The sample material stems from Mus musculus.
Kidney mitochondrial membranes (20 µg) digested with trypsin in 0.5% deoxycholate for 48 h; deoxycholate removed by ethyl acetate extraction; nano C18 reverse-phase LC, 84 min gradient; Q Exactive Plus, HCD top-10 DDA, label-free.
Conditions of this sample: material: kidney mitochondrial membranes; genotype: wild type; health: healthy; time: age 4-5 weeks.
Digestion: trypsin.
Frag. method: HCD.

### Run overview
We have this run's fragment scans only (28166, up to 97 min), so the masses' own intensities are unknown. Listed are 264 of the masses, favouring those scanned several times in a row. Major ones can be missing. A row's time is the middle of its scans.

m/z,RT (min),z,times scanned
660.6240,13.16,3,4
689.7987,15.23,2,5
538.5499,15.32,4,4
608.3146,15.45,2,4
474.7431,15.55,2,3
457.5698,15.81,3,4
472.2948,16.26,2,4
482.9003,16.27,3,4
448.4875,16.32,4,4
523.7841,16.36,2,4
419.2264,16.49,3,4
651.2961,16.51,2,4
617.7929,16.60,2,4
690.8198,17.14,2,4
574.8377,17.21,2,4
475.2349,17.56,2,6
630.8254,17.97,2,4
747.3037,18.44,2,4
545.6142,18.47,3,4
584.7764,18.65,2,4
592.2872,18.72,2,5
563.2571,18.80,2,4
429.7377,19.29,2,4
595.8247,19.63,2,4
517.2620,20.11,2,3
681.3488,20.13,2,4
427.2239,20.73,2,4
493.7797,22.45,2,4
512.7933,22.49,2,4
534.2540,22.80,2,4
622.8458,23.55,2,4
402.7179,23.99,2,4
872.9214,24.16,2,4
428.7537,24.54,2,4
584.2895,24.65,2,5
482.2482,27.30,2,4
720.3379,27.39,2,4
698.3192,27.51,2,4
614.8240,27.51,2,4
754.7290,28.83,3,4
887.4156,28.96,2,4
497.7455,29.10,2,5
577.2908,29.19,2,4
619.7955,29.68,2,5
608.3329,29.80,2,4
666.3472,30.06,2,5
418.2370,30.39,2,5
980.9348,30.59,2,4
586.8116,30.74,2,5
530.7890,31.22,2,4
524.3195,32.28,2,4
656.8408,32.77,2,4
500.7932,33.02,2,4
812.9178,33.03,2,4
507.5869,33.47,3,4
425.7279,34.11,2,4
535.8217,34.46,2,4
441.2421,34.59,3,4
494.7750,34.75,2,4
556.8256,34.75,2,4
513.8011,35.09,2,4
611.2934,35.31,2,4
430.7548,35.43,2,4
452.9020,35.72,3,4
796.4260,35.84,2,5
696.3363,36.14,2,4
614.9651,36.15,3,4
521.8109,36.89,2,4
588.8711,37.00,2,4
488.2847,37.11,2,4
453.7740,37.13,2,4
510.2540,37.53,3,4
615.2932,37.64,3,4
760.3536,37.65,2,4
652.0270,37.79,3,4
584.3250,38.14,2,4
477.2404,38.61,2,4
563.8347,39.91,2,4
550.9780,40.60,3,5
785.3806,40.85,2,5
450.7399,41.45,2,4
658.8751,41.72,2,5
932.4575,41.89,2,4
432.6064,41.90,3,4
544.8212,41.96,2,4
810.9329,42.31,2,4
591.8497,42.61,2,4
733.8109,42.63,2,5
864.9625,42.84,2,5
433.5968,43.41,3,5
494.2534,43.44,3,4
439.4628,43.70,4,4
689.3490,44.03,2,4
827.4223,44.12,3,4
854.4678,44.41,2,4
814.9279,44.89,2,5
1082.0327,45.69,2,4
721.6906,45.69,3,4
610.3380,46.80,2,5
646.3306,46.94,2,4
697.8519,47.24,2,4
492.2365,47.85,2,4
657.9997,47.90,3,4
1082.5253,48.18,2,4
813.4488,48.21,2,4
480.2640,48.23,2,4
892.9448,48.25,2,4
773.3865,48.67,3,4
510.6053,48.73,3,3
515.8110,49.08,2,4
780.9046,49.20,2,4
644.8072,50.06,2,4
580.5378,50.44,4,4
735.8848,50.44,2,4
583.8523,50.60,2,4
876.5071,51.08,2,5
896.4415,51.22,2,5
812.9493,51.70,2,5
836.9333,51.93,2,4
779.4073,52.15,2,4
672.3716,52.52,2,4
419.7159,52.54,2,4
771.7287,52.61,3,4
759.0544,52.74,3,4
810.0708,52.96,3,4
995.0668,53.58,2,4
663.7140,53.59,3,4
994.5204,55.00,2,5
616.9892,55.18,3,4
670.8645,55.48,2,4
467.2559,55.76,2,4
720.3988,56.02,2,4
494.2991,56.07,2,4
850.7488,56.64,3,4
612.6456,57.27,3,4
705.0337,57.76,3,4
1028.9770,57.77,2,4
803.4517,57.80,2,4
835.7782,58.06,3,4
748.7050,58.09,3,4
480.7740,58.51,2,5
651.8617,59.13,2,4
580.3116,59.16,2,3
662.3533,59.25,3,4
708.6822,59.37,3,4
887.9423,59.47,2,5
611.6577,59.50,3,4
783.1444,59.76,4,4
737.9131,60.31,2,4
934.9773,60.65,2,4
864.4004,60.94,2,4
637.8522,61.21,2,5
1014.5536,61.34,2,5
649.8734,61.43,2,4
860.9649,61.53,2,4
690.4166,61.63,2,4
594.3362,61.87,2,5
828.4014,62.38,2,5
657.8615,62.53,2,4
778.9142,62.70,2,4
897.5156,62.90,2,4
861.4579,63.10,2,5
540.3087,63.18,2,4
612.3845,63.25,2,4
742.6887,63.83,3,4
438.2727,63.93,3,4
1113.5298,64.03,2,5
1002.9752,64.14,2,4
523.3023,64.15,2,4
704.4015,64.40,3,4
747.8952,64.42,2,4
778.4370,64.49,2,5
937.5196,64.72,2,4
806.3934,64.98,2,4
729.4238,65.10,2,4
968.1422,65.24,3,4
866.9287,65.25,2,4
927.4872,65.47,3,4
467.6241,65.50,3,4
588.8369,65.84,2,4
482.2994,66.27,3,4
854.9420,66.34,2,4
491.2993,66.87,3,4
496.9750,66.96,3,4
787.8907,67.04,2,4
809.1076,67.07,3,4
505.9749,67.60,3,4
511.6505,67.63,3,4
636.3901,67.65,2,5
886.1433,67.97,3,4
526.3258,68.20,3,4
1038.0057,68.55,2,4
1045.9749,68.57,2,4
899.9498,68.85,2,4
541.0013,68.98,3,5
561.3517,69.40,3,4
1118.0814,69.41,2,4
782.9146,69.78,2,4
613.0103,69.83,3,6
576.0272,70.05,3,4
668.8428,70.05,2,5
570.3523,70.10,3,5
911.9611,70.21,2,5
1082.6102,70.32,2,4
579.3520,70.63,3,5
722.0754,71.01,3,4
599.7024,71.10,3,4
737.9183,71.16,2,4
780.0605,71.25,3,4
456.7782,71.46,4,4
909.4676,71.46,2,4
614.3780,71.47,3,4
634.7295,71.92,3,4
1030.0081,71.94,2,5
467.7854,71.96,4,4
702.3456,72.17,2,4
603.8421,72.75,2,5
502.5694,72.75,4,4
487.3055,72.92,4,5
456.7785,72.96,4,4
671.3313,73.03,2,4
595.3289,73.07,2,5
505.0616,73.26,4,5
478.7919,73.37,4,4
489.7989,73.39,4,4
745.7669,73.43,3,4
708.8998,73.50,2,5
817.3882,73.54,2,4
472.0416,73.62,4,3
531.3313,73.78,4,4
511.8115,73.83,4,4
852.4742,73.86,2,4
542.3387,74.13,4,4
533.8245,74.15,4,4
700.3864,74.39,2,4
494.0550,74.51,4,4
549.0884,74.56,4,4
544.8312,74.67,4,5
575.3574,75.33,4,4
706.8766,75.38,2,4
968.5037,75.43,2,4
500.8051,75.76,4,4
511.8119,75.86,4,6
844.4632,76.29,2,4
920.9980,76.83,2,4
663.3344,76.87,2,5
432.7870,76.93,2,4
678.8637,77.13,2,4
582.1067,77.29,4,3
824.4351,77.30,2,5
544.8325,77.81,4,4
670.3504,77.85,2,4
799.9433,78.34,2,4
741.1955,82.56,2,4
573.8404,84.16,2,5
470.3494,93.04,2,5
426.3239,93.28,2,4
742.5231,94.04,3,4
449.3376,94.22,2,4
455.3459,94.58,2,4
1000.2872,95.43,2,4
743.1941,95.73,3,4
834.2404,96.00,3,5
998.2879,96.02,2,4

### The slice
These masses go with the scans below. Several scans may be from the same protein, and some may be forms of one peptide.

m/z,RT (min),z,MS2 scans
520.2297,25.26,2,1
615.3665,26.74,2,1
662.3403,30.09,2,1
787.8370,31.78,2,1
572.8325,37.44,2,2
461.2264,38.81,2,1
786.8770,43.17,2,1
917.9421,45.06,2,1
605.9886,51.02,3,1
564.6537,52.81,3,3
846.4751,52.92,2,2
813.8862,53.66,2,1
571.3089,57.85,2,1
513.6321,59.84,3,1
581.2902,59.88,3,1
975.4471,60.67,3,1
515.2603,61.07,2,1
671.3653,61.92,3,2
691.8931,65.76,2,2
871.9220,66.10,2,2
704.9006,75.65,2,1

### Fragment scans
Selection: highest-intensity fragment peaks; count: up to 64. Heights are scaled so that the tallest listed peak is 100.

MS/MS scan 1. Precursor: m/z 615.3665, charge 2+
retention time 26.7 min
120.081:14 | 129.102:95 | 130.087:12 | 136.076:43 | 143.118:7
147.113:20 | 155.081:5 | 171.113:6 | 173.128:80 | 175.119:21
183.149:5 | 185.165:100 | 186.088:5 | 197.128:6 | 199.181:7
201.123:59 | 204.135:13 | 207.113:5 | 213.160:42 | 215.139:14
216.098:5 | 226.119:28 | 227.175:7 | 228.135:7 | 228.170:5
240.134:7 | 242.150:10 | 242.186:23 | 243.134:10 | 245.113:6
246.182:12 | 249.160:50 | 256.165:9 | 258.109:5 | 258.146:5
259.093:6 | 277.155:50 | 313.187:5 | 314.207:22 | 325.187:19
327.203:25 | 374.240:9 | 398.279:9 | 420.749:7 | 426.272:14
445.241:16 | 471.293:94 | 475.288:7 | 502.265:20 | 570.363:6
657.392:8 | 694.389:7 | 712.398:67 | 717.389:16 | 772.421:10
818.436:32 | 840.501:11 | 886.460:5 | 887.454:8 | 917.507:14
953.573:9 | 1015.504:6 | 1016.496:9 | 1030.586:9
Ion assignments:
* 147.11 = y1 +K
* 204.14 = y2 +G
* 445.24 = y5 +PGS
* 502.27 = y6 +G
* 712.40 = y8 +PL
* 840.50 = y9 +K
* 420.75 = y9²⁺
* 953.57 = y10 +L
* 277.16 = b2 +LY
* 129.10 = y1-H2O
* 130.09 = y1-NH3
* 694.39 = y8-H2O
* 249.16 = a2
* 325.19 = internal LGPG
* 136.08 = imm Y
Rank 1: LYLKPLGPGSGK (secure, 99%)
Source protein: Cytochrome P450 4B1 (Cyp4b1, Q64462)

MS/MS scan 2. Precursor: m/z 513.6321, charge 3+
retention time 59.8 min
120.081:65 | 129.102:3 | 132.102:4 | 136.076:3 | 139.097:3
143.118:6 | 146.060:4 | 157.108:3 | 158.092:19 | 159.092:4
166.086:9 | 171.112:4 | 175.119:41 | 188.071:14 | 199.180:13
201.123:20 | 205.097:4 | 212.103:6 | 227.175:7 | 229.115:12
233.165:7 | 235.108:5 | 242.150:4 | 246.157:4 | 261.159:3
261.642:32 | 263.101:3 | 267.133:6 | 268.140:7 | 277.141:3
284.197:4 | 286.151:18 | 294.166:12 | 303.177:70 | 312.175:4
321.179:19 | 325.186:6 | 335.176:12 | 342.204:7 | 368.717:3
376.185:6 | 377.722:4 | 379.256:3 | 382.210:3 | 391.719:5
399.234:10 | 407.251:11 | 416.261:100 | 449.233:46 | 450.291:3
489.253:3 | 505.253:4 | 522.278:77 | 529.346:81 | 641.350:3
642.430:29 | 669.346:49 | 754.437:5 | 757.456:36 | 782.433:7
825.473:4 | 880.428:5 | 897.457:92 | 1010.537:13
Ion assignments:
* 175.12 = y1 +R
* 246.16 = y2 +A
* 303.18 = y3 +G
* 416.26 = y4 +L
* 529.35 = y5 +L
* 642.43 = y6 +I
* 757.46 = y7 +D
* 294.17 = b2 +RH
* 407.25 = b3 +L
* 522.28 = b4 +D
* 261.64 = b4²⁺
* 669.35 = b5 +F
* 335.18 = b5²⁺
* 782.43 = b6 +L
* 391.72 = b6²⁺
* 897.46 = b7 +D
* 449.23 = b7²⁺
* 1010.54 = b8 +I
* 157.11 = y1-H2O
* 158.09 = y1-NH3
* 286.15 = y3-NH3
* 399.23 = y4-NH3
* 277.14 = b2-NH3
* 505.25 = b4-NH3
* 880.43 = b7-NH3
* 379.26 = a3
* 641.35 = a5
* 754.44 = a6
* 143.12 = internal LG-CO
* 171.11 = internal LG
* 199.18 = internal IL-CO
* 227.18 = internal IL
* 233.17 = internal FL-CO
* 235.11 = internal DF-CO
* 242.15 = internal LGA
* 261.16 = internal FL
* 263.10 = internal DF
* 284.20 = internal LLG
* 342.20 = internal LDI
* 376.19 = internal LDF
* 120.08 = imm F
Rank 1: RHLDFLDILLGAR (secure, 99%)
Source protein: Cytochrome P450 4B1 (Cyp4b1, Q64462)

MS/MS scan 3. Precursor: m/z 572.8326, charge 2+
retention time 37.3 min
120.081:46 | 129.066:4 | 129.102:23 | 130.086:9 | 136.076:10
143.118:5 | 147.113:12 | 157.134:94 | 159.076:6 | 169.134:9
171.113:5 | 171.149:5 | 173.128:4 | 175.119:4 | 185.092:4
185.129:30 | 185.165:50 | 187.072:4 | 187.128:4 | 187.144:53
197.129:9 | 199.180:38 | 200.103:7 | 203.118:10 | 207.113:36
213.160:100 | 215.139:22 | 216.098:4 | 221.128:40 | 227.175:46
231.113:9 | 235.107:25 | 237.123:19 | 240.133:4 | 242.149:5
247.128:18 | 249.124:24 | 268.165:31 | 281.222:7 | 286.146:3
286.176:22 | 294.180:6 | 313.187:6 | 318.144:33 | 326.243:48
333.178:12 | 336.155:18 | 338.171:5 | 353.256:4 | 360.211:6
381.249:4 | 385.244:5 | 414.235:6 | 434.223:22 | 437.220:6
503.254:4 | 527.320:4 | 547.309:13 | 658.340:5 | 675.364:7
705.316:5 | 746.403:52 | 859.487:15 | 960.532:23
Ion assignments:
* 147.11 = y1 +K
* 333.18 = y3 +GE
* 434.22 = y4 +T
* 547.31 = y5 +I
* 675.36 = y6 +Q
* 746.40 = y7 +A
* 859.49 = y8 +I
* 960.53 = y9 +T
* 185.13 = b2 +AI
* 286.18 = b3 +T
* 129.10 = y1-H2O
* 130.09 = y1-NH3
* 658.34 = y6-NH3
* 268.17 = b3-H2O
* 381.25 = b4-H2O
* 157.13 = a2
* 313.19 = internal IAQ
* 414.24 = internal TIAQ
Rank 1: AITIAQITGEK (secure, 99%)
Source protein: MICOS complex subunit Mic26 (Apoo, Q9DCZ4)

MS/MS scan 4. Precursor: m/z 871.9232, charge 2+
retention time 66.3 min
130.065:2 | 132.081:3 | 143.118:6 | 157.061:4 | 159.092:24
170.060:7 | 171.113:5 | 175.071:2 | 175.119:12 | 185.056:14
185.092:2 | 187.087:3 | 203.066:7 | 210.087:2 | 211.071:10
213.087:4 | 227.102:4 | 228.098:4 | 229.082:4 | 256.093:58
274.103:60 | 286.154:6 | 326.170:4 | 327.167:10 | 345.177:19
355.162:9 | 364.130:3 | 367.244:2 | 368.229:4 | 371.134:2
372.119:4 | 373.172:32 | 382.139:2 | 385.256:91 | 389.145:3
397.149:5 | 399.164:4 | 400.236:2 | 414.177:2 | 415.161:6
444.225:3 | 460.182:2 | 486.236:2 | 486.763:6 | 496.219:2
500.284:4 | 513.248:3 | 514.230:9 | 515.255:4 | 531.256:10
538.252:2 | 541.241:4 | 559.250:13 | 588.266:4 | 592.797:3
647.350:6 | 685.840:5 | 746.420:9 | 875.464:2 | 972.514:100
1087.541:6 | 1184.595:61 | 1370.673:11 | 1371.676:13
Ion assignments:
* 175.12 = y1 +R
* 385.26 = y3 +PL
* 500.28 = y4 +D
* 647.35 = y5 +F
* 746.42 = y6 +V
* 875.46 = y7 +E
* 972.51 = y8 +P
* 486.76 = y8²⁺
* 1087.54 = y9 +D
* 1184.60 = y10 +P
* 592.80 = y10²⁺
* 1370.67 = y11 +W
* 685.84 = y11²⁺
* 203.07 = b2 +N(+0.98)S
* 274.10 = b3 +A
* 373.17 = b4 +V
* 559.25 = b5 +W
* 367.24 = y3-H2O
* 368.23 = y3-NH3
* 185.06 = b2-H2O
* 256.09 = b3-H2O
* 355.16 = b4-H2O
* 541.24 = b5-H2O
* 175.07 = a2
* 345.18 = a4
* 531.26 = a5
* 143.12 = internal AV-CO
* 171.11 = internal AV
* 185.09 = internal PD-CO
* 213.09 = internal PD
* 227.10 = internal PE
* 286.15 = internal VW
* 326.17 = internal PEV
* 399.16 = internal WPD
* 444.23 = internal SAVW
* 496.22 = internal WPDP
* 538.25 = internal PDPEV
* 588.27 = internal PEVFD
* 159.09 = imm W
* 1371.68 = y11+i
Rank 1: N(+0.98)SAVWPDPEVFDPLR (secure, 99%)
Source protein: Cytochrome P450 4B1 (Cyp4b1, Q64462)

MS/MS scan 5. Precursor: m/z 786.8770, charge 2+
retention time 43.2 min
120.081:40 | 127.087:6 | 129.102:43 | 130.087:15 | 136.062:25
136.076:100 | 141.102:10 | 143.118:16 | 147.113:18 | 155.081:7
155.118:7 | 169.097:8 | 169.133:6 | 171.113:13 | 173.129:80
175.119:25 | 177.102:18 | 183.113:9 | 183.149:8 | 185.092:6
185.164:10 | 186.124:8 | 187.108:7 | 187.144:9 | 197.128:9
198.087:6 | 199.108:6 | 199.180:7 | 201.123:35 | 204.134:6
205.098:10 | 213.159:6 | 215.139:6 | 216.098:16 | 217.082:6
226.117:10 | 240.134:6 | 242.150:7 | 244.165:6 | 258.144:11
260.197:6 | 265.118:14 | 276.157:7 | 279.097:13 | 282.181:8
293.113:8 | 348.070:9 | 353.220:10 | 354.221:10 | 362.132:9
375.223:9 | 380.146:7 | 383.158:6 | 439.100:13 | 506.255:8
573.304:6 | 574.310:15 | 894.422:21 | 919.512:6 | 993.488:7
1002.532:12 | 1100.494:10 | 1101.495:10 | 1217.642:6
Ion assignments:
* 147.11 = y1 +K
* 276.16 = y2 +E
* 375.22 = y3 +V
* 506.26 = y4 +M
* 894.42 = y8
* 993.49 = y9 +V
* 201.12 = b2 +SI
* 129.10 = y1-H2O
* 130.09 = y1-NH3
* 258.14 = y2-H2O
* 183.11 = b2-H2O
* 173.13 = a2
* 362.13 = internal YDT-H2O
* 380.15 = internal YDT
* 136.08 = imm Y
Rank 1: SIYDTVTDTAMVEK (secure, 99%)
Source protein: Unconventional myosin-VIIb (Myo7b, Q99MZ6)

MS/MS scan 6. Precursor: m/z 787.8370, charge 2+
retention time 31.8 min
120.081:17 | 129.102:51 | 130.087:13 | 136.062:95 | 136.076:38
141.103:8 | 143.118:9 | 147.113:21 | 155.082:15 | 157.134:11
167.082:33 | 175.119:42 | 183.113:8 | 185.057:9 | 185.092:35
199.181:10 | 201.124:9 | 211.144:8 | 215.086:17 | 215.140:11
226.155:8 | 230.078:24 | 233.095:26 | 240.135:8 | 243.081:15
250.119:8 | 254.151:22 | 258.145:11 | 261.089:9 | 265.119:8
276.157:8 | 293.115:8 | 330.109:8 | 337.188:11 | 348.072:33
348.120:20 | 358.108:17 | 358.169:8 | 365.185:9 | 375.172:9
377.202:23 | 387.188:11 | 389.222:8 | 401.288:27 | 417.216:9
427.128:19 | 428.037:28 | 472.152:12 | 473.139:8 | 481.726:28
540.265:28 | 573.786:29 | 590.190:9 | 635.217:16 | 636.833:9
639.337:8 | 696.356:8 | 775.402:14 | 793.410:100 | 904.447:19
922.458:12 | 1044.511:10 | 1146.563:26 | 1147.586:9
Ion assignments:
* 147.11 = y1 +K
* 276.16 = y2 +E
* 377.20 = y3 +T
* 540.27 = y4 +Y
* 639.34 = y5 +V
* 696.36 = y6 +G
* 793.41 = y7 +P
* 922.46 = y8 +E
* 261.09 = b2 +EM
* 129.10 = y1-H2O
* 130.09 = y1-NH3
* 258.15 = y2-H2O
* 775.40 = y7-H2O
* 904.45 = y8-H2O
* 243.08 = b2-H2O
* 358.11 = b3-H2O
* 472.15 = b4-H2O
* 473.14 = b4-NH3
* 635.22 = b5-H2O
* 233.10 = a2
* 348.12 = a3
* 254.15 = internal PGV
* 417.22 = internal PGVY
* 136.08 = imm Y
Rank 1: EMDNYEPGVYTEK (secure, 99%)
Source protein: Catenin alpha-1 (Ctnna1, P26231)

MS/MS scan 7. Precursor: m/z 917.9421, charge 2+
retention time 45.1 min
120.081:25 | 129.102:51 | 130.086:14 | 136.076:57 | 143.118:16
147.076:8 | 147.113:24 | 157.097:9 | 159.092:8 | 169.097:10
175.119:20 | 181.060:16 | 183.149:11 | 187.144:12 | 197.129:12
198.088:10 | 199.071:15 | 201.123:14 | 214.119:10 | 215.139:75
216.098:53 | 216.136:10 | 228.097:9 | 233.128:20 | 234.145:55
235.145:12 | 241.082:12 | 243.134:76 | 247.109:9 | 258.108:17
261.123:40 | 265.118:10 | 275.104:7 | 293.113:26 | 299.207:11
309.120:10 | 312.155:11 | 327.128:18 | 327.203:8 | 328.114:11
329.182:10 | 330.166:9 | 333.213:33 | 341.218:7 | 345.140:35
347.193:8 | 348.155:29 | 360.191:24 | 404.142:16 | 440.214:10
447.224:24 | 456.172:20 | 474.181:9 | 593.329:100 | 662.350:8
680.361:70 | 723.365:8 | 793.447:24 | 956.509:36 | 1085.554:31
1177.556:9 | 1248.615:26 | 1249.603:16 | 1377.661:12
Ion assignments:
* 147.11 = y1 +K
* 234.15 = y2 +S
* 333.21 = y3 +V
* 593.33 = y5 +PY
* 680.36 = y6 +S
* 793.45 = y7 +L
* 956.51 = y8 +Y
* 1085.55 = y9 +E
* 1248.62 = y10 +Y
* 1377.66 = y11 +E
* 243.13 = b2 +LE
* 330.17 = b3 +S
* 129.10 = y1-H2O
* 130.09 = y1-NH3
* 216.14 = y2-H2O
* 662.35 = y6-H2O
* 312.16 = b3-H2O
* 440.21 = b4-H2O
* 215.14 = a2
* 198.09 = internal SQ-H2O
* 201.12 = internal LS
* 216.10 = internal SQ
* 233.13 = internal PY-CO
* 258.11 = internal QE
* 261.12 = internal PY
* 265.12 = internal EY-CO
* 275.10 = internal EY-H2O
* 293.11 = internal EY
* 327.13 = internal ESQ-H2O
* 345.14 = internal ESQ
* 348.16 = internal SPY
* 360.19 = internal PYV
* 447.22 = internal SPYV
* 474.18 = internal ESQE
* 136.08 = imm Y
Rank 1: LESQEYEYLSPYVSK (secure, 99%)
Source protein: Chloride intracellular channel protein (Clic5, A0A668KLB7)

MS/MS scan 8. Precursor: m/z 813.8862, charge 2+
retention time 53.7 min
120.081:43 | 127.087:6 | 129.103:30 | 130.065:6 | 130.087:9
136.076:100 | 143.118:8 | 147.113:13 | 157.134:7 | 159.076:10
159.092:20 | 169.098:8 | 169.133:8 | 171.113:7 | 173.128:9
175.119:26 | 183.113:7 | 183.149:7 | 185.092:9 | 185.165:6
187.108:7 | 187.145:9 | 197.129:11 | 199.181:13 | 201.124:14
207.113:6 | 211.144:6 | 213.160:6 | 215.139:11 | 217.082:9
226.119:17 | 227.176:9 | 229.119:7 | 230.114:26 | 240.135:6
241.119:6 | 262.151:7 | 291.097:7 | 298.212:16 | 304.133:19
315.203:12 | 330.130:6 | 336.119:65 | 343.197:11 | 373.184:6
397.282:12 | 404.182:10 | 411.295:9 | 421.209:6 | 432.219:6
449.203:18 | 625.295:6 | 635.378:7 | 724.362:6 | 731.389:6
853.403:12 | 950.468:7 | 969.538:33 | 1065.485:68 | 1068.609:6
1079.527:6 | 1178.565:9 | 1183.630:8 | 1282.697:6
Ion assignments:
* 175.12 = y1 +R
* 262.15 = y2 +S
* 625.30 = y5 +FSE
* 724.36 = y6 +V
* 853.40 = y7 +E
* 1065.49 = y9 +PD
* 1178.57 = y10 +L
* 336.12 = b3 +DGY
* 449.20 = b4 +L
* 373.18 = y3-H2O
* 421.21 = a4
* 183.15 = internal LP-CO
* 199.18 = internal LL-CO
* 201.12 = internal EV-CO
* 211.14 = internal LP
* 217.08 = internal SE
* 227.18 = internal LL
* 229.12 = internal EV
* 120.08 = imm F
* 136.08 = imm Y
Rank 1: DGYLLPDEVFSESR (secure, 99%)
Source protein: Chloride intracellular channel protein (Clic5, A0A668KLB7)

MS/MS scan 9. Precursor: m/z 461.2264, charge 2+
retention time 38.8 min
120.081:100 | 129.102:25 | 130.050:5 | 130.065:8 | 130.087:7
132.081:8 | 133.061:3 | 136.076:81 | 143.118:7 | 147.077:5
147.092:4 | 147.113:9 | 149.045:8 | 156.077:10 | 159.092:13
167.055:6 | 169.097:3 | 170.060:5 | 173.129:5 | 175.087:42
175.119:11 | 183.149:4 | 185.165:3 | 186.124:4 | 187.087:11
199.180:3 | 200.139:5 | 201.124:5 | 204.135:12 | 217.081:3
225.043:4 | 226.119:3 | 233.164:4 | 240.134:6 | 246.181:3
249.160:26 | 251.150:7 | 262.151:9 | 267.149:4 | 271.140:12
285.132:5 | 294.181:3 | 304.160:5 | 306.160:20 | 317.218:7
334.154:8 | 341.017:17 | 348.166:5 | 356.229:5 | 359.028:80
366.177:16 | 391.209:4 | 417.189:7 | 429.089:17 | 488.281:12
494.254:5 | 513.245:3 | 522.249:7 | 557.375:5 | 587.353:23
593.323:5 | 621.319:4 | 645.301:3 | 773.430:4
Ion assignments: no ion series assigned
Rank 1: no reliable match

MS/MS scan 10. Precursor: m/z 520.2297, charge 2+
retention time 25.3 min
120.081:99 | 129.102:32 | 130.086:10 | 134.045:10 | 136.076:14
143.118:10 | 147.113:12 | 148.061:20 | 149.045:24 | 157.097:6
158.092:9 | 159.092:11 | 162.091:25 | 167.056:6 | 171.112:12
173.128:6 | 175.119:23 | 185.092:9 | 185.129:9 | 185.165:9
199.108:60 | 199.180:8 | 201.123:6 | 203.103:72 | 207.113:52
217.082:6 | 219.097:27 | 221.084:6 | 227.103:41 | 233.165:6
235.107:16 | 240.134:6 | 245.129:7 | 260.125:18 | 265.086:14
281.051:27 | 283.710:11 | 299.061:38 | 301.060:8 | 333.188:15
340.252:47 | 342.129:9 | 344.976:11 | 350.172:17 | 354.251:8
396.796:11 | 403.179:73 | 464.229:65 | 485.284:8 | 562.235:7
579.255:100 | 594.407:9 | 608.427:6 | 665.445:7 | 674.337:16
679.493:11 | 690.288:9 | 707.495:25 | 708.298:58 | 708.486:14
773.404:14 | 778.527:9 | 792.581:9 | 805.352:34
Ion assignments:
* 175.12 = y1 +R
* 333.19 = y3 +TG
* 464.23 = y4 +M
* 579.26 = y5 +N(+0.98)
* 708.30 = y6 +E
* 805.35 = y7 +P
* 403.18 = y7²⁺
* 235.11 = b2 +FS
* 158.09 = y1-NH3
* 690.29 = y6-H2O
* 207.11 = a2
* 157.10 = internal SP-CO
* 185.09 = internal SP
* 199.11 = internal PE-CO
* 227.10 = internal PE
* 342.13 = internal PEN(+0.98)
* 120.08 = imm F
Rank 1: FSPEN(+0.98)MTGR (secure, 99%)
Source protein: Cytochrome P450 4B1 (Cyp4b1, Q64462)

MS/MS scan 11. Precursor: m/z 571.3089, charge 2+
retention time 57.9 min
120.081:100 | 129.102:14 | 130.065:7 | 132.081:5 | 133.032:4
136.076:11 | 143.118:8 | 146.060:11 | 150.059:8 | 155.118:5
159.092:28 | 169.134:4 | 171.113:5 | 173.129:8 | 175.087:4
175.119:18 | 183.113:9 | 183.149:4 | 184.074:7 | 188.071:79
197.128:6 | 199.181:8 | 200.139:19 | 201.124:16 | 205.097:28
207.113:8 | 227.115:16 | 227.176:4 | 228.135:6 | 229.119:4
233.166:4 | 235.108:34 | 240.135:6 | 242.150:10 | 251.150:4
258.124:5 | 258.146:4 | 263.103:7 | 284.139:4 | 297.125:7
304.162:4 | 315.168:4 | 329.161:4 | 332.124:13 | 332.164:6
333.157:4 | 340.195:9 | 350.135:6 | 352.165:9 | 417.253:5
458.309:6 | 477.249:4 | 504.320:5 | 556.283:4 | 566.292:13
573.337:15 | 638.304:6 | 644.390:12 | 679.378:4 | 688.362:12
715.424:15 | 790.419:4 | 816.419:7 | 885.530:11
Ion assignments:
* 150.06 = y1 +M
* 297.13 = y2 +F
* 638.30 = y5 +PPF
* 504.32 = b4
* 120.08 = imm F
* 136.08 = imm Y
Rank 1: KLVYPPFFM (uncertain, 40%) or none of these (uncertain, 60%)
Source protein: MICOS complex subunit Mic26 (Apoo, Q9DCZ4), if the peptide is right

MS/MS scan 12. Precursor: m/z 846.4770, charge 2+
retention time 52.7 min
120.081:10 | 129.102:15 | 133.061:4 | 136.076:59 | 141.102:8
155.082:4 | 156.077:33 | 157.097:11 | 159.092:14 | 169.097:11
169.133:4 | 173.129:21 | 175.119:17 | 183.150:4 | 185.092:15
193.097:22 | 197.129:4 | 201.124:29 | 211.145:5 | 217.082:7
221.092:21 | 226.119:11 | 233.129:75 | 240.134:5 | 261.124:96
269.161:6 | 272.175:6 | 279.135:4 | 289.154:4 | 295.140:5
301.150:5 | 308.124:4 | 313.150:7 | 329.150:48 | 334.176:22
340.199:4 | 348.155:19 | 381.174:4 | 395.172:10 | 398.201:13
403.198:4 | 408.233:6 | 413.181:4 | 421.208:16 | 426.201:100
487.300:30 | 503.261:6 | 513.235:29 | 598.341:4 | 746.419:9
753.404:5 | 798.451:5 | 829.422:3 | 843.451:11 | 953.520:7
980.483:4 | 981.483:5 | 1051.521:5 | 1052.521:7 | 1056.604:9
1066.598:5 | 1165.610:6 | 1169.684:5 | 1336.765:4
Ion assignments:
* 156.08 = y1 +H
* 269.16 = y2 +L
* 340.20 = y3 +A
* 503.26 = y4 +Y
* 753.40 = y6 +HI
* 953.52 = y8 +SL
* 1066.60 = y9 +I
* 746.42 = y14²⁺
* 201.12 = b2 +SL
* 173.13 = a2
* 136.08 = imm Y
Rank 1: SLPAGSLISLHIYALH (probable, 85%) or none of these (outside chance, 15%)
Source protein: Cytochrome P450 4B1 (Cyp4b1, Q64462)

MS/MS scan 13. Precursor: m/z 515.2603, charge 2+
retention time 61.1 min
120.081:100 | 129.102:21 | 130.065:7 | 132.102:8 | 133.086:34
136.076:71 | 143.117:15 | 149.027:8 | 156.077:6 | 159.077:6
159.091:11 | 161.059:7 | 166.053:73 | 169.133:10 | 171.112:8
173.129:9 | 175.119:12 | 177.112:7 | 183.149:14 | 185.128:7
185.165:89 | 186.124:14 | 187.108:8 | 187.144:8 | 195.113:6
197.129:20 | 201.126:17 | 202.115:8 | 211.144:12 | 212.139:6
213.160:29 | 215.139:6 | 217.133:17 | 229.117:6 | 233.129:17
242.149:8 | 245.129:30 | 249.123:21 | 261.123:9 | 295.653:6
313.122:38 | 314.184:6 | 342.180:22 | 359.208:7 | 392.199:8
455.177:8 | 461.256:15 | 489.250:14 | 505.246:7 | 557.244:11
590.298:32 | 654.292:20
Ion assignments:
* 166.05 = y1 +M(+15.99)
* 313.12 = y2 +F
* 557.24 = y4 +PF
* 654.29 = y5 +P
* 213.16 = b2 +LV
* 249.12 = y2-CH4SO
* 590.30 = y5-CH4SO
* 185.17 = a2
* 195.11 = internal PP
* 217.13 = internal PF-CO
* 233.13 = internal YP-CO
* 245.13 = internal PF
* 261.12 = internal YP
* 342.18 = internal PPF
* 392.20 = internal PFF
* 489.25 = internal PPFF
* 505.25 = internal YPPF
* 120.08 = imm F
* 136.08 = imm Y
Rank 1: LVYPPFFM(+15.99) (secure, 99%)
Source protein: MICOS complex subunit Mic26 (Apoo, Q9DCZ4)

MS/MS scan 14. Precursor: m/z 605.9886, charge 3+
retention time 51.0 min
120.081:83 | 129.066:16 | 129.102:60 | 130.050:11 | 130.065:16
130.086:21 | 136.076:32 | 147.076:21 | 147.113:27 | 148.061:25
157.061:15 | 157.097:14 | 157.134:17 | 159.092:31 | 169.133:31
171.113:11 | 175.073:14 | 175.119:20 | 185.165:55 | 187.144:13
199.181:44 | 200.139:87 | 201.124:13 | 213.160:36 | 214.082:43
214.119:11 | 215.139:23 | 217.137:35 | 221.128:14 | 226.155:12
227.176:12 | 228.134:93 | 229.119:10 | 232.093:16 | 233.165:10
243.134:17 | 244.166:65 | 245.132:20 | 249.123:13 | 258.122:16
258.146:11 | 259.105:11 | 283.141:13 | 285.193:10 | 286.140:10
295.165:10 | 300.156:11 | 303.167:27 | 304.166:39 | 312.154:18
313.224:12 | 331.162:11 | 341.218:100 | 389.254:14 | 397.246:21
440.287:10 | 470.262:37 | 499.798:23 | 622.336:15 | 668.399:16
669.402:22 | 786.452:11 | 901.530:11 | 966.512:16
Ion assignments:
* 147.11 = y1 +K
* 786.45 = y6
* 622.34 = y11²⁺
* 175.07 = b2 +SS
* 232.09 = b3 +G
* 331.16 = b4 +V
* 129.10 = y1-H2O
* 130.09 = y1-NH3
* 258.15 = y2-H2O
* 157.06 = b2-H2O
* 214.08 = b3-H2O
* 147.08 = a2
* 303.17 = a4
* 120.08 = imm F
Rank 1: SSGVIEGASIEHFLLEK (probable, 90%)
Source protein: Unconventional myosin-VIIb (Myo7b, Q99MZ6)

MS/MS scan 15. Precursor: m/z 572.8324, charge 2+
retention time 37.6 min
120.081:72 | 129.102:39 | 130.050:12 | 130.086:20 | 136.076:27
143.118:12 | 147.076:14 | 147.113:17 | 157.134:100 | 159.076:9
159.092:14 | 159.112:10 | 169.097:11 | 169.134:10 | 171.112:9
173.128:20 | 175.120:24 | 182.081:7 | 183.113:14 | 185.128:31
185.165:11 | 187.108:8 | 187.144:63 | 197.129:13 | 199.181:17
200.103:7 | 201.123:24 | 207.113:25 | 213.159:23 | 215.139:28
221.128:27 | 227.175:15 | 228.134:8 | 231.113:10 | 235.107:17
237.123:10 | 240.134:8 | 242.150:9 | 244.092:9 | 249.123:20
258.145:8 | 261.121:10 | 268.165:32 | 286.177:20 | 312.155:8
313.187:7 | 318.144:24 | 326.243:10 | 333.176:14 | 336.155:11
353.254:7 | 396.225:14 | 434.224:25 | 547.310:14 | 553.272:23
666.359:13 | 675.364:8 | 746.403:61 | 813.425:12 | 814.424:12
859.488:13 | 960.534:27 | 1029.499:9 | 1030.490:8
The same precursor as scan 3 and at about the same time. Shared peaks include that scan's y1, y3, y4, y5, y6, y7, y8 and y9.
Ion assignments:
* 147.11 = y1 +K
* 333.18 = y3 +GE
* 434.22 = y4 +T
* 547.31 = y5 +I
* 675.36 = y6 +Q
* 746.40 = y7 +A
* 859.49 = y8 +I
* 960.53 = y9 +T
* 185.13 = b2 +AI
* 286.18 = b3 +T
* 129.10 = y1-H2O
* 130.09 = y1-NH3
* 258.15 = y2-H2O
* 268.17 = b3-H2O
* 157.13 = a2
* 313.19 = internal IAQ
Rank 1: AITIAQITGEK (secure, 99%)
Source protein: MICOS complex subunit Mic26 (Apoo, Q9DCZ4)

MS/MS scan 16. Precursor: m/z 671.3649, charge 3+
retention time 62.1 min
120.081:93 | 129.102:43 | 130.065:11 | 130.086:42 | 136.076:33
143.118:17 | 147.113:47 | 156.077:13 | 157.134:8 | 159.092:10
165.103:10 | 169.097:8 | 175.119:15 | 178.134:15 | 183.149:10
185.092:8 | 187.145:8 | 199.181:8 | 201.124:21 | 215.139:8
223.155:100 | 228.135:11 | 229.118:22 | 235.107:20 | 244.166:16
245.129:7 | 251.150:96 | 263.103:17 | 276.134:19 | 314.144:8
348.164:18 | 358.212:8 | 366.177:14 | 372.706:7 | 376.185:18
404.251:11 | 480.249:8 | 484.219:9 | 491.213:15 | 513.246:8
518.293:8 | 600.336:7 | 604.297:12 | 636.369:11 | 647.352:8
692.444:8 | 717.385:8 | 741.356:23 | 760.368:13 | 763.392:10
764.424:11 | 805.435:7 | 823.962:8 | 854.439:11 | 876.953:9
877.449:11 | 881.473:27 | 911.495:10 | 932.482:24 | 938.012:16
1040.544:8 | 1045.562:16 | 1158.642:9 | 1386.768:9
Ion assignments:
* 147.11 = y1 +K
* 404.25 = y4 +SGI
* 932.48 = y9
* 1045.56 = y10 +L
* 1158.64 = y11 +L
* 636.37 = y12²⁺ +I
* 1386.77 = y13 +D
* 823.96 = y15²⁺ +FL
* 881.47 = y16²⁺ +D
* 938.01 = y17²⁺ +L
* 251.15 = b2 +HL
* 366.18 = b3 +D
* 513.25 = b4 +F
* 741.36 = b6 +LD
* 854.44 = b7 +I
* 876.95 = b16²⁺
* 129.10 = y1-H2O
* 130.09 = y1-NH3
* 348.16 = b3-H2O
* 223.16 = a2
* 201.12 = internal LD-CO
* 229.12 = internal LD
* 235.11 = internal DF-CO
* 263.10 = internal DF
* 376.19 = internal LDF
* 491.21 = internal DFLD
* 120.08 = imm F
* 877.45 = b16²⁺+i
Rank 1: HLDFLDILLGARDESGIK (secure, 99%)
Source protein: Cytochrome P450 4B1 (Cyp4b1, Q64462)

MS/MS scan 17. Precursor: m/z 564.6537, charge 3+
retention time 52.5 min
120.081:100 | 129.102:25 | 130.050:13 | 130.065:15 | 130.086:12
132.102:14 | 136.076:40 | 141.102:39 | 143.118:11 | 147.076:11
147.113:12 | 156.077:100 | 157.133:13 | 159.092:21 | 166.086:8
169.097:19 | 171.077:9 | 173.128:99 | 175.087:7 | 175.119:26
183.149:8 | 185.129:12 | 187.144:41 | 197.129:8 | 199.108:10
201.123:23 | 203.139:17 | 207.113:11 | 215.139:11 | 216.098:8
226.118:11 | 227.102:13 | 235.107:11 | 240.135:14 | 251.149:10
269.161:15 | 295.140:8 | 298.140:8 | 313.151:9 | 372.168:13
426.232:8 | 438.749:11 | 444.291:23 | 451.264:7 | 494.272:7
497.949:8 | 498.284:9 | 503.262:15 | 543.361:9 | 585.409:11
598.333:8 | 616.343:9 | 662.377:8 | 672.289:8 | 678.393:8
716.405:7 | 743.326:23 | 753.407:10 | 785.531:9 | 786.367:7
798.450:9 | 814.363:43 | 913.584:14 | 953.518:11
Same neutral mass as scan 12, at another charge and at about the same time. The peaks in common include that scan's b2, y1, y2, y4, y6 and y8.
Ion assignments:
* 156.08 = y1 +H
* 269.16 = y2 +L
* 503.26 = y4 +YA
* 616.34 = y5 +I
* 753.41 = y6 +H
* 953.52 = y8 +SL
* 662.38 = y12²⁺
* 497.95 = y14³⁺ +PA
* 201.12 = b2 +SL
* 426.23 = b5 +PAG
* 251.15 = y2-H2O
* 173.13 = a2
* 216.10 = internal AGS
* 226.12 = internal PAG
* 313.15 = internal PAGS
* 451.26 = internal ISLH
* 136.08 = imm Y
* 498.28 = y14³⁺+i
Rank 1: SLPAGSLISLHIYALH (secure, 99%)
Source protein: Cytochrome P450 4B1 (Cyp4b1, Q64462)

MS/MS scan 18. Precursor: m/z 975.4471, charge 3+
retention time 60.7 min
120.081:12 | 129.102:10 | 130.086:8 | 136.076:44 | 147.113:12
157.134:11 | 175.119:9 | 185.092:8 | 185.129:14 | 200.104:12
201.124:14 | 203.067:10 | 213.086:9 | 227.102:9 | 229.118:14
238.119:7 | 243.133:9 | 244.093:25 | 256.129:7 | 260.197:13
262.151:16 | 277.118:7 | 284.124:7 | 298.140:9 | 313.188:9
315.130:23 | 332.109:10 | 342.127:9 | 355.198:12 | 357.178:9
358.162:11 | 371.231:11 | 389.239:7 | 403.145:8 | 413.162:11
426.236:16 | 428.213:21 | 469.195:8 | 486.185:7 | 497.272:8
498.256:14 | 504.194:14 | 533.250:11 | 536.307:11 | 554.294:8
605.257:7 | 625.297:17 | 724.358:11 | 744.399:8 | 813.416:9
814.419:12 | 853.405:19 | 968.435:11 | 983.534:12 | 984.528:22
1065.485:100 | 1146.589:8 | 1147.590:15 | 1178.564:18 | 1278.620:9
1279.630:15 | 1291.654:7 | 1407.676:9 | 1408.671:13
Against scan 8, this peptide measures about 1297.56 Da heavier. Shared peaks include scan 8's y1, y2, y5, y6, y7, y9 and y10.
Ion assignments:
* 175.12 = y1 +R
* 262.15 = y2 +S
* 625.30 = y5 +FSE
* 724.36 = y6 +V
* 853.41 = y7 +E
* 968.44 = y8 +D
* 1065.49 = y9 +P
* 533.25 = y9²⁺
* 1178.56 = y10 +L
* 1291.65 = y11 +L
* 203.07 = b2 +SD
* 332.11 = b3 +E
* 403.15 = b4 +A
* 504.19 = b5 +T
* 486.19 = b5-H2O
* 238.12 = internal PAS-H2O
* 244.09 = internal ADG
* 256.13 = internal PAS
* 298.14 = internal PEA
* 342.13 = internal PDE
* 357.18 = internal TPAS
* 498.26 = internal PASLE
* 120.08 = imm F
* 136.08 = imm Y
Rank 1: SDEATPASLEPEADGYLLPDEVFSESR (secure, 99%)
Source protein: Chloride intracellular channel protein (Clic5, A0A668KLB7)
Looks chimeric with: IAQDLEMYGINYFEIK, 2+, precursor 973.98. Ions: y1 147.11, b2 185.13, y2 260.20, b3 313.19, y3 389.24, b4 428.21, y4 536.31, y6 813.42, y9 1146.59

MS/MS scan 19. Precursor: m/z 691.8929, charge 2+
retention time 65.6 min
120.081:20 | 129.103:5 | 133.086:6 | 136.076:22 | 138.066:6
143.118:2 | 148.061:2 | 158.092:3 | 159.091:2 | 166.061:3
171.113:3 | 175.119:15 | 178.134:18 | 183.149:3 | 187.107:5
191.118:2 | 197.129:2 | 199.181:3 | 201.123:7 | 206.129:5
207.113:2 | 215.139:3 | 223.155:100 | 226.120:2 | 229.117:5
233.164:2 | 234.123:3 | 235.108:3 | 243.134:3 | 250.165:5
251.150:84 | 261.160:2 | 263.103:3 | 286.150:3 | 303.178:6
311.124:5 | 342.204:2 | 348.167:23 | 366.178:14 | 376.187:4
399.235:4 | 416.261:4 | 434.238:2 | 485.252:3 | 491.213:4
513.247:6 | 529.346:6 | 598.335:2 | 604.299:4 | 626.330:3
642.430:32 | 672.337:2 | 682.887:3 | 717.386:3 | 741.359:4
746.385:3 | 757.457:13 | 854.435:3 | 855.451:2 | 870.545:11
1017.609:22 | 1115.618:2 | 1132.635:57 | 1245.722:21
Against scan 2, this peptide measures about 156.10 Da lighter. The peaks in common include that scan's y1, y3, y4, y5, y6 and y7. Shifted by that mass: that scan's b3 to 251.15 (b2 here), b4 to 366.18 (b3 here), b5 to 513.25 (b4 here), b6 to 626.33 (b5 here), b7 to 741.36 (b6 here).
Ion assignments:
* 175.12 = y1 +R
* 303.18 = y3 +GA
* 416.26 = y4 +L
* 529.35 = y5 +L
* 642.43 = y6 +I
* 757.46 = y7 +D
* 870.55 = y8 +L
* 1017.61 = y9 +F
* 1132.64 = y10 +D
* 1245.72 = y11 +L
* 251.15 = b2 +HL
* 366.18 = b3 +D
* 513.25 = b4 +F
* 626.33 = b5 +L
* 741.36 = b6 +D
* 854.44 = b7 +I
* 158.09 = y1-NH3
* 286.15 = y3-NH3
* 399.24 = y4-NH3
* 1115.62 = y10-NH3
* 348.17 = b3-H2O
* 223.16 = a2
* 485.25 = a4
* 598.34 = a5
* 682.89 = precursor-H2O²⁺
* 143.12 = internal LG-CO
* 171.11 = internal LG
* 201.12 = internal LD-CO
* 229.12 = internal LD
* 233.16 = internal FL-CO
* 235.11 = internal DF-CO
* 261.16 = internal FL
* 263.10 = internal DF
* 342.20 = internal LDI
* 376.19 = internal LDF
* 491.21 = internal DFLD
* 120.08 = imm F
Rank 1: HLDFLDILLGAR (secure, 99%)
Source protein: Cytochrome P450 4B1 (Cyp4b1, Q64462)

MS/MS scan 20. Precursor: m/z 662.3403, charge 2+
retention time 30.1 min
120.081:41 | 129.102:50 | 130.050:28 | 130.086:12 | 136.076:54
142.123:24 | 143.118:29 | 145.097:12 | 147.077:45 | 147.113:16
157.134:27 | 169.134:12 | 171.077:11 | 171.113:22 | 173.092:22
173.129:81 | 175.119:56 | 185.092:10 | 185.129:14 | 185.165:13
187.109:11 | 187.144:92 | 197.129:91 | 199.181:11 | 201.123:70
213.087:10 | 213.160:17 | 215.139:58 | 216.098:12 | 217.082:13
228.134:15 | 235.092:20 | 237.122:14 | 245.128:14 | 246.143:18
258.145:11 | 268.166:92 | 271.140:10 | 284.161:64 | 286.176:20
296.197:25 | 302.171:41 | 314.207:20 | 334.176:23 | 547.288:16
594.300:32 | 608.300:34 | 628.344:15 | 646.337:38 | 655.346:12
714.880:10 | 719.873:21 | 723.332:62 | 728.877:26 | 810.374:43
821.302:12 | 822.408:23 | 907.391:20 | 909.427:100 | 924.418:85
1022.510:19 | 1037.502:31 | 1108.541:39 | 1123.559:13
Ion assignments:
* 175.12 = y1 +R
* 608.30 = y6
* 723.33 = y7 +D
* 909.43 = y9 +SV
* 1022.51 = y10 +I
* 1123.56 = y11 +T
* 201.12 = b2 +SL
* 302.17 = b3 +T
* 245.13 = y2-NH3
* 284.16 = b3-H2O
* 173.13 = a2
Rank 1: SLTISVDSASTSR (secure, 99%)
Source protein: Unconventional myosin-VIIb (Myo7b, Q99MZ6)

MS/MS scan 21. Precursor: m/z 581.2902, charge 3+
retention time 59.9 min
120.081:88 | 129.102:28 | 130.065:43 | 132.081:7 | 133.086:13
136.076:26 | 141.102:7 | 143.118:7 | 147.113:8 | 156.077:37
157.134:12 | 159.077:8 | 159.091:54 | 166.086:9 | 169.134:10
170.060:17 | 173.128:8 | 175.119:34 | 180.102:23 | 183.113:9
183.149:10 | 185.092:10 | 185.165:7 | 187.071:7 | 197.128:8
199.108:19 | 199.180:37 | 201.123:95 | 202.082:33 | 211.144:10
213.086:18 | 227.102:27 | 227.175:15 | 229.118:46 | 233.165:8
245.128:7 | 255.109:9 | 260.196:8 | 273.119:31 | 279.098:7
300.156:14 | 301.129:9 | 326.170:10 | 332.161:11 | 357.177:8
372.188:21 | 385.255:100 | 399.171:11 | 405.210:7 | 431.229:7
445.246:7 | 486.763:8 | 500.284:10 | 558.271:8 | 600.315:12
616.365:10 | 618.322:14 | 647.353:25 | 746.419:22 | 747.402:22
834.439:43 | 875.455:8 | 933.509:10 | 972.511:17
Relative to scan 4, the neutral mass is about 0.98 Da lighter. The peaks in common include that scan's y1, y3, y4, y5, y6, y7, y8 and y8²⁺. Shifted by that mass: that scan's b2 to 202.08, b3 to 273.12, b4 to 372.19, b5 to 558.27.
Ion assignments:
* 175.12 = y1 +R
* 385.26 = y3 +PL
* 500.28 = y4 +D
* 647.35 = y5 +F
* 746.42 = y6 +V
* 875.46 = y7 +E
* 972.51 = y8 +P
* 486.76 = y8²⁺
* 202.08 = b2 +NS
* 273.12 = b3 +A
* 372.19 = b4 +V
* 558.27 = b5 +W
* 255.11 = b3-H2O
* 245.13 = a3
* 326.17 = internal PEV
* 120.08 = imm F
* 159.09 = imm W
Rank 1: NSAVWPDPEVFDPLR (secure, 99%)
Source protein: Cytochrome P450 4B1 (Cyp4b1, Q64462)

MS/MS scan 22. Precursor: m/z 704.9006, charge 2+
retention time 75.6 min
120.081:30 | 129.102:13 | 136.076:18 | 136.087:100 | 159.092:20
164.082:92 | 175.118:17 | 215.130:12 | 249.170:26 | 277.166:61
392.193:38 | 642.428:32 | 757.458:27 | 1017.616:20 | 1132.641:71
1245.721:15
Compared with scan 19, this peptide measures about 26.02 Da heavier. Shared peaks include scan 19's y1, y6, y7, y9, y10 and y11. Shifted by that mass: scan 19's b2 to 277.17, b3 to 392.19.
Ion assignments:
* 175.12 = y1 +R
* 642.43 = y6
* 757.46 = y7 +D
* 1017.62 = y9 +FL
* 1132.64 = y10 +D
* 1245.72 = y11 +L
* 164.08 = b1 +(+26.02)-H
* 277.17 = b2 +L
* 392.19 = b3 +D
* 136.09 = a1
* 249.17 = a2
* 120.08 = imm F
Rank 1: (+26.02)-HLDFLDILLGAR (probable, 85%) or none of these (outside chance, 15%)
Source protein: Cytochrome P450 4B1 (Cyp4b1, Q64462)

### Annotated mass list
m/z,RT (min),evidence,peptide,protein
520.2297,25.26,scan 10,FSPEN(+0.98)MTGR,Cyp4b1
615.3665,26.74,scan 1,LYLKPLGPGSGK,Cyp4b1
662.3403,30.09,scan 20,SLTISVDSASTSR,Myo7b
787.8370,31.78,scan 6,EMDNYEPGVYTEK,Ctnna1
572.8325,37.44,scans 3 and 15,AITIAQITGEK,Apoo
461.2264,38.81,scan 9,no label,-
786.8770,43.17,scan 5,SIYDTVTDTAMVEK,Myo7b
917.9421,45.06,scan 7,LESQEYEYLSPYVSK,Clic5
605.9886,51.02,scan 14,SSGVIEGASIEHFLLEK,Myo7b
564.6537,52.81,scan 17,SLPAGSLISLHIYALH,Cyp4b1
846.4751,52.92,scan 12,SLPAGSLISLHIYALH,Cyp4b1
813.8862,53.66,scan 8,DGYLLPDEVFSESR,Clic5
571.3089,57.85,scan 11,KLVYPPFFM (only a guess),"Apoo, if the peptide is right"
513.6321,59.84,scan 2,RHLDFLDILLGAR,Cyp4b1
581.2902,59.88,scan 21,NSAVWPDPEVFDPLR,Cyp4b1
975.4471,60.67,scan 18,SDEATPASLEPEADGYLLPDEVFSESR,Clic5
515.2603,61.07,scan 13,LVYPPFFM(+15.99),Apoo
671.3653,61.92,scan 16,HLDFLDILLGARDESGIK,Cyp4b1
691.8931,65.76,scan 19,HLDFLDILLGAR,Cyp4b1
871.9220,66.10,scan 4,N(+0.98)SAVWPDPEVFDPLR,Cyp4b1
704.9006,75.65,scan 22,(+26.02)-HLDFLDILLGAR,Cyp4b1

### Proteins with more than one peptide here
- Scans 1, 2, 4, 10, 12, 16, 17, 19, 21 and 22: 7 peptides of Cytochrome P450 4B1 (Cyp4b1, Q64462). These scans cover residues 281-299, 398-413, 415-438 and 500-511 of its 511 residues.
- Scans 3, 13 and 15: 2 peptides of MICOS complex subunit Mic26 (Apoo, Q9DCZ4). These scans cover residues 136-143 and 155-165 of its 198 residues. Scan 11 may belong here too.
- Scans 5, 14 and 20: 3 peptides of Unconventional myosin-VIIb (Myo7b, Q99MZ6). These scans cover residues 223-239, 904-917 and 1205-1217 of its 2113 residues.
- Scans 7, 8 and 18: 3 peptides of Chloride intracellular channel protein (Clic5, A0A668KLB7). These scans cover residues 48-89 of its 485 residues.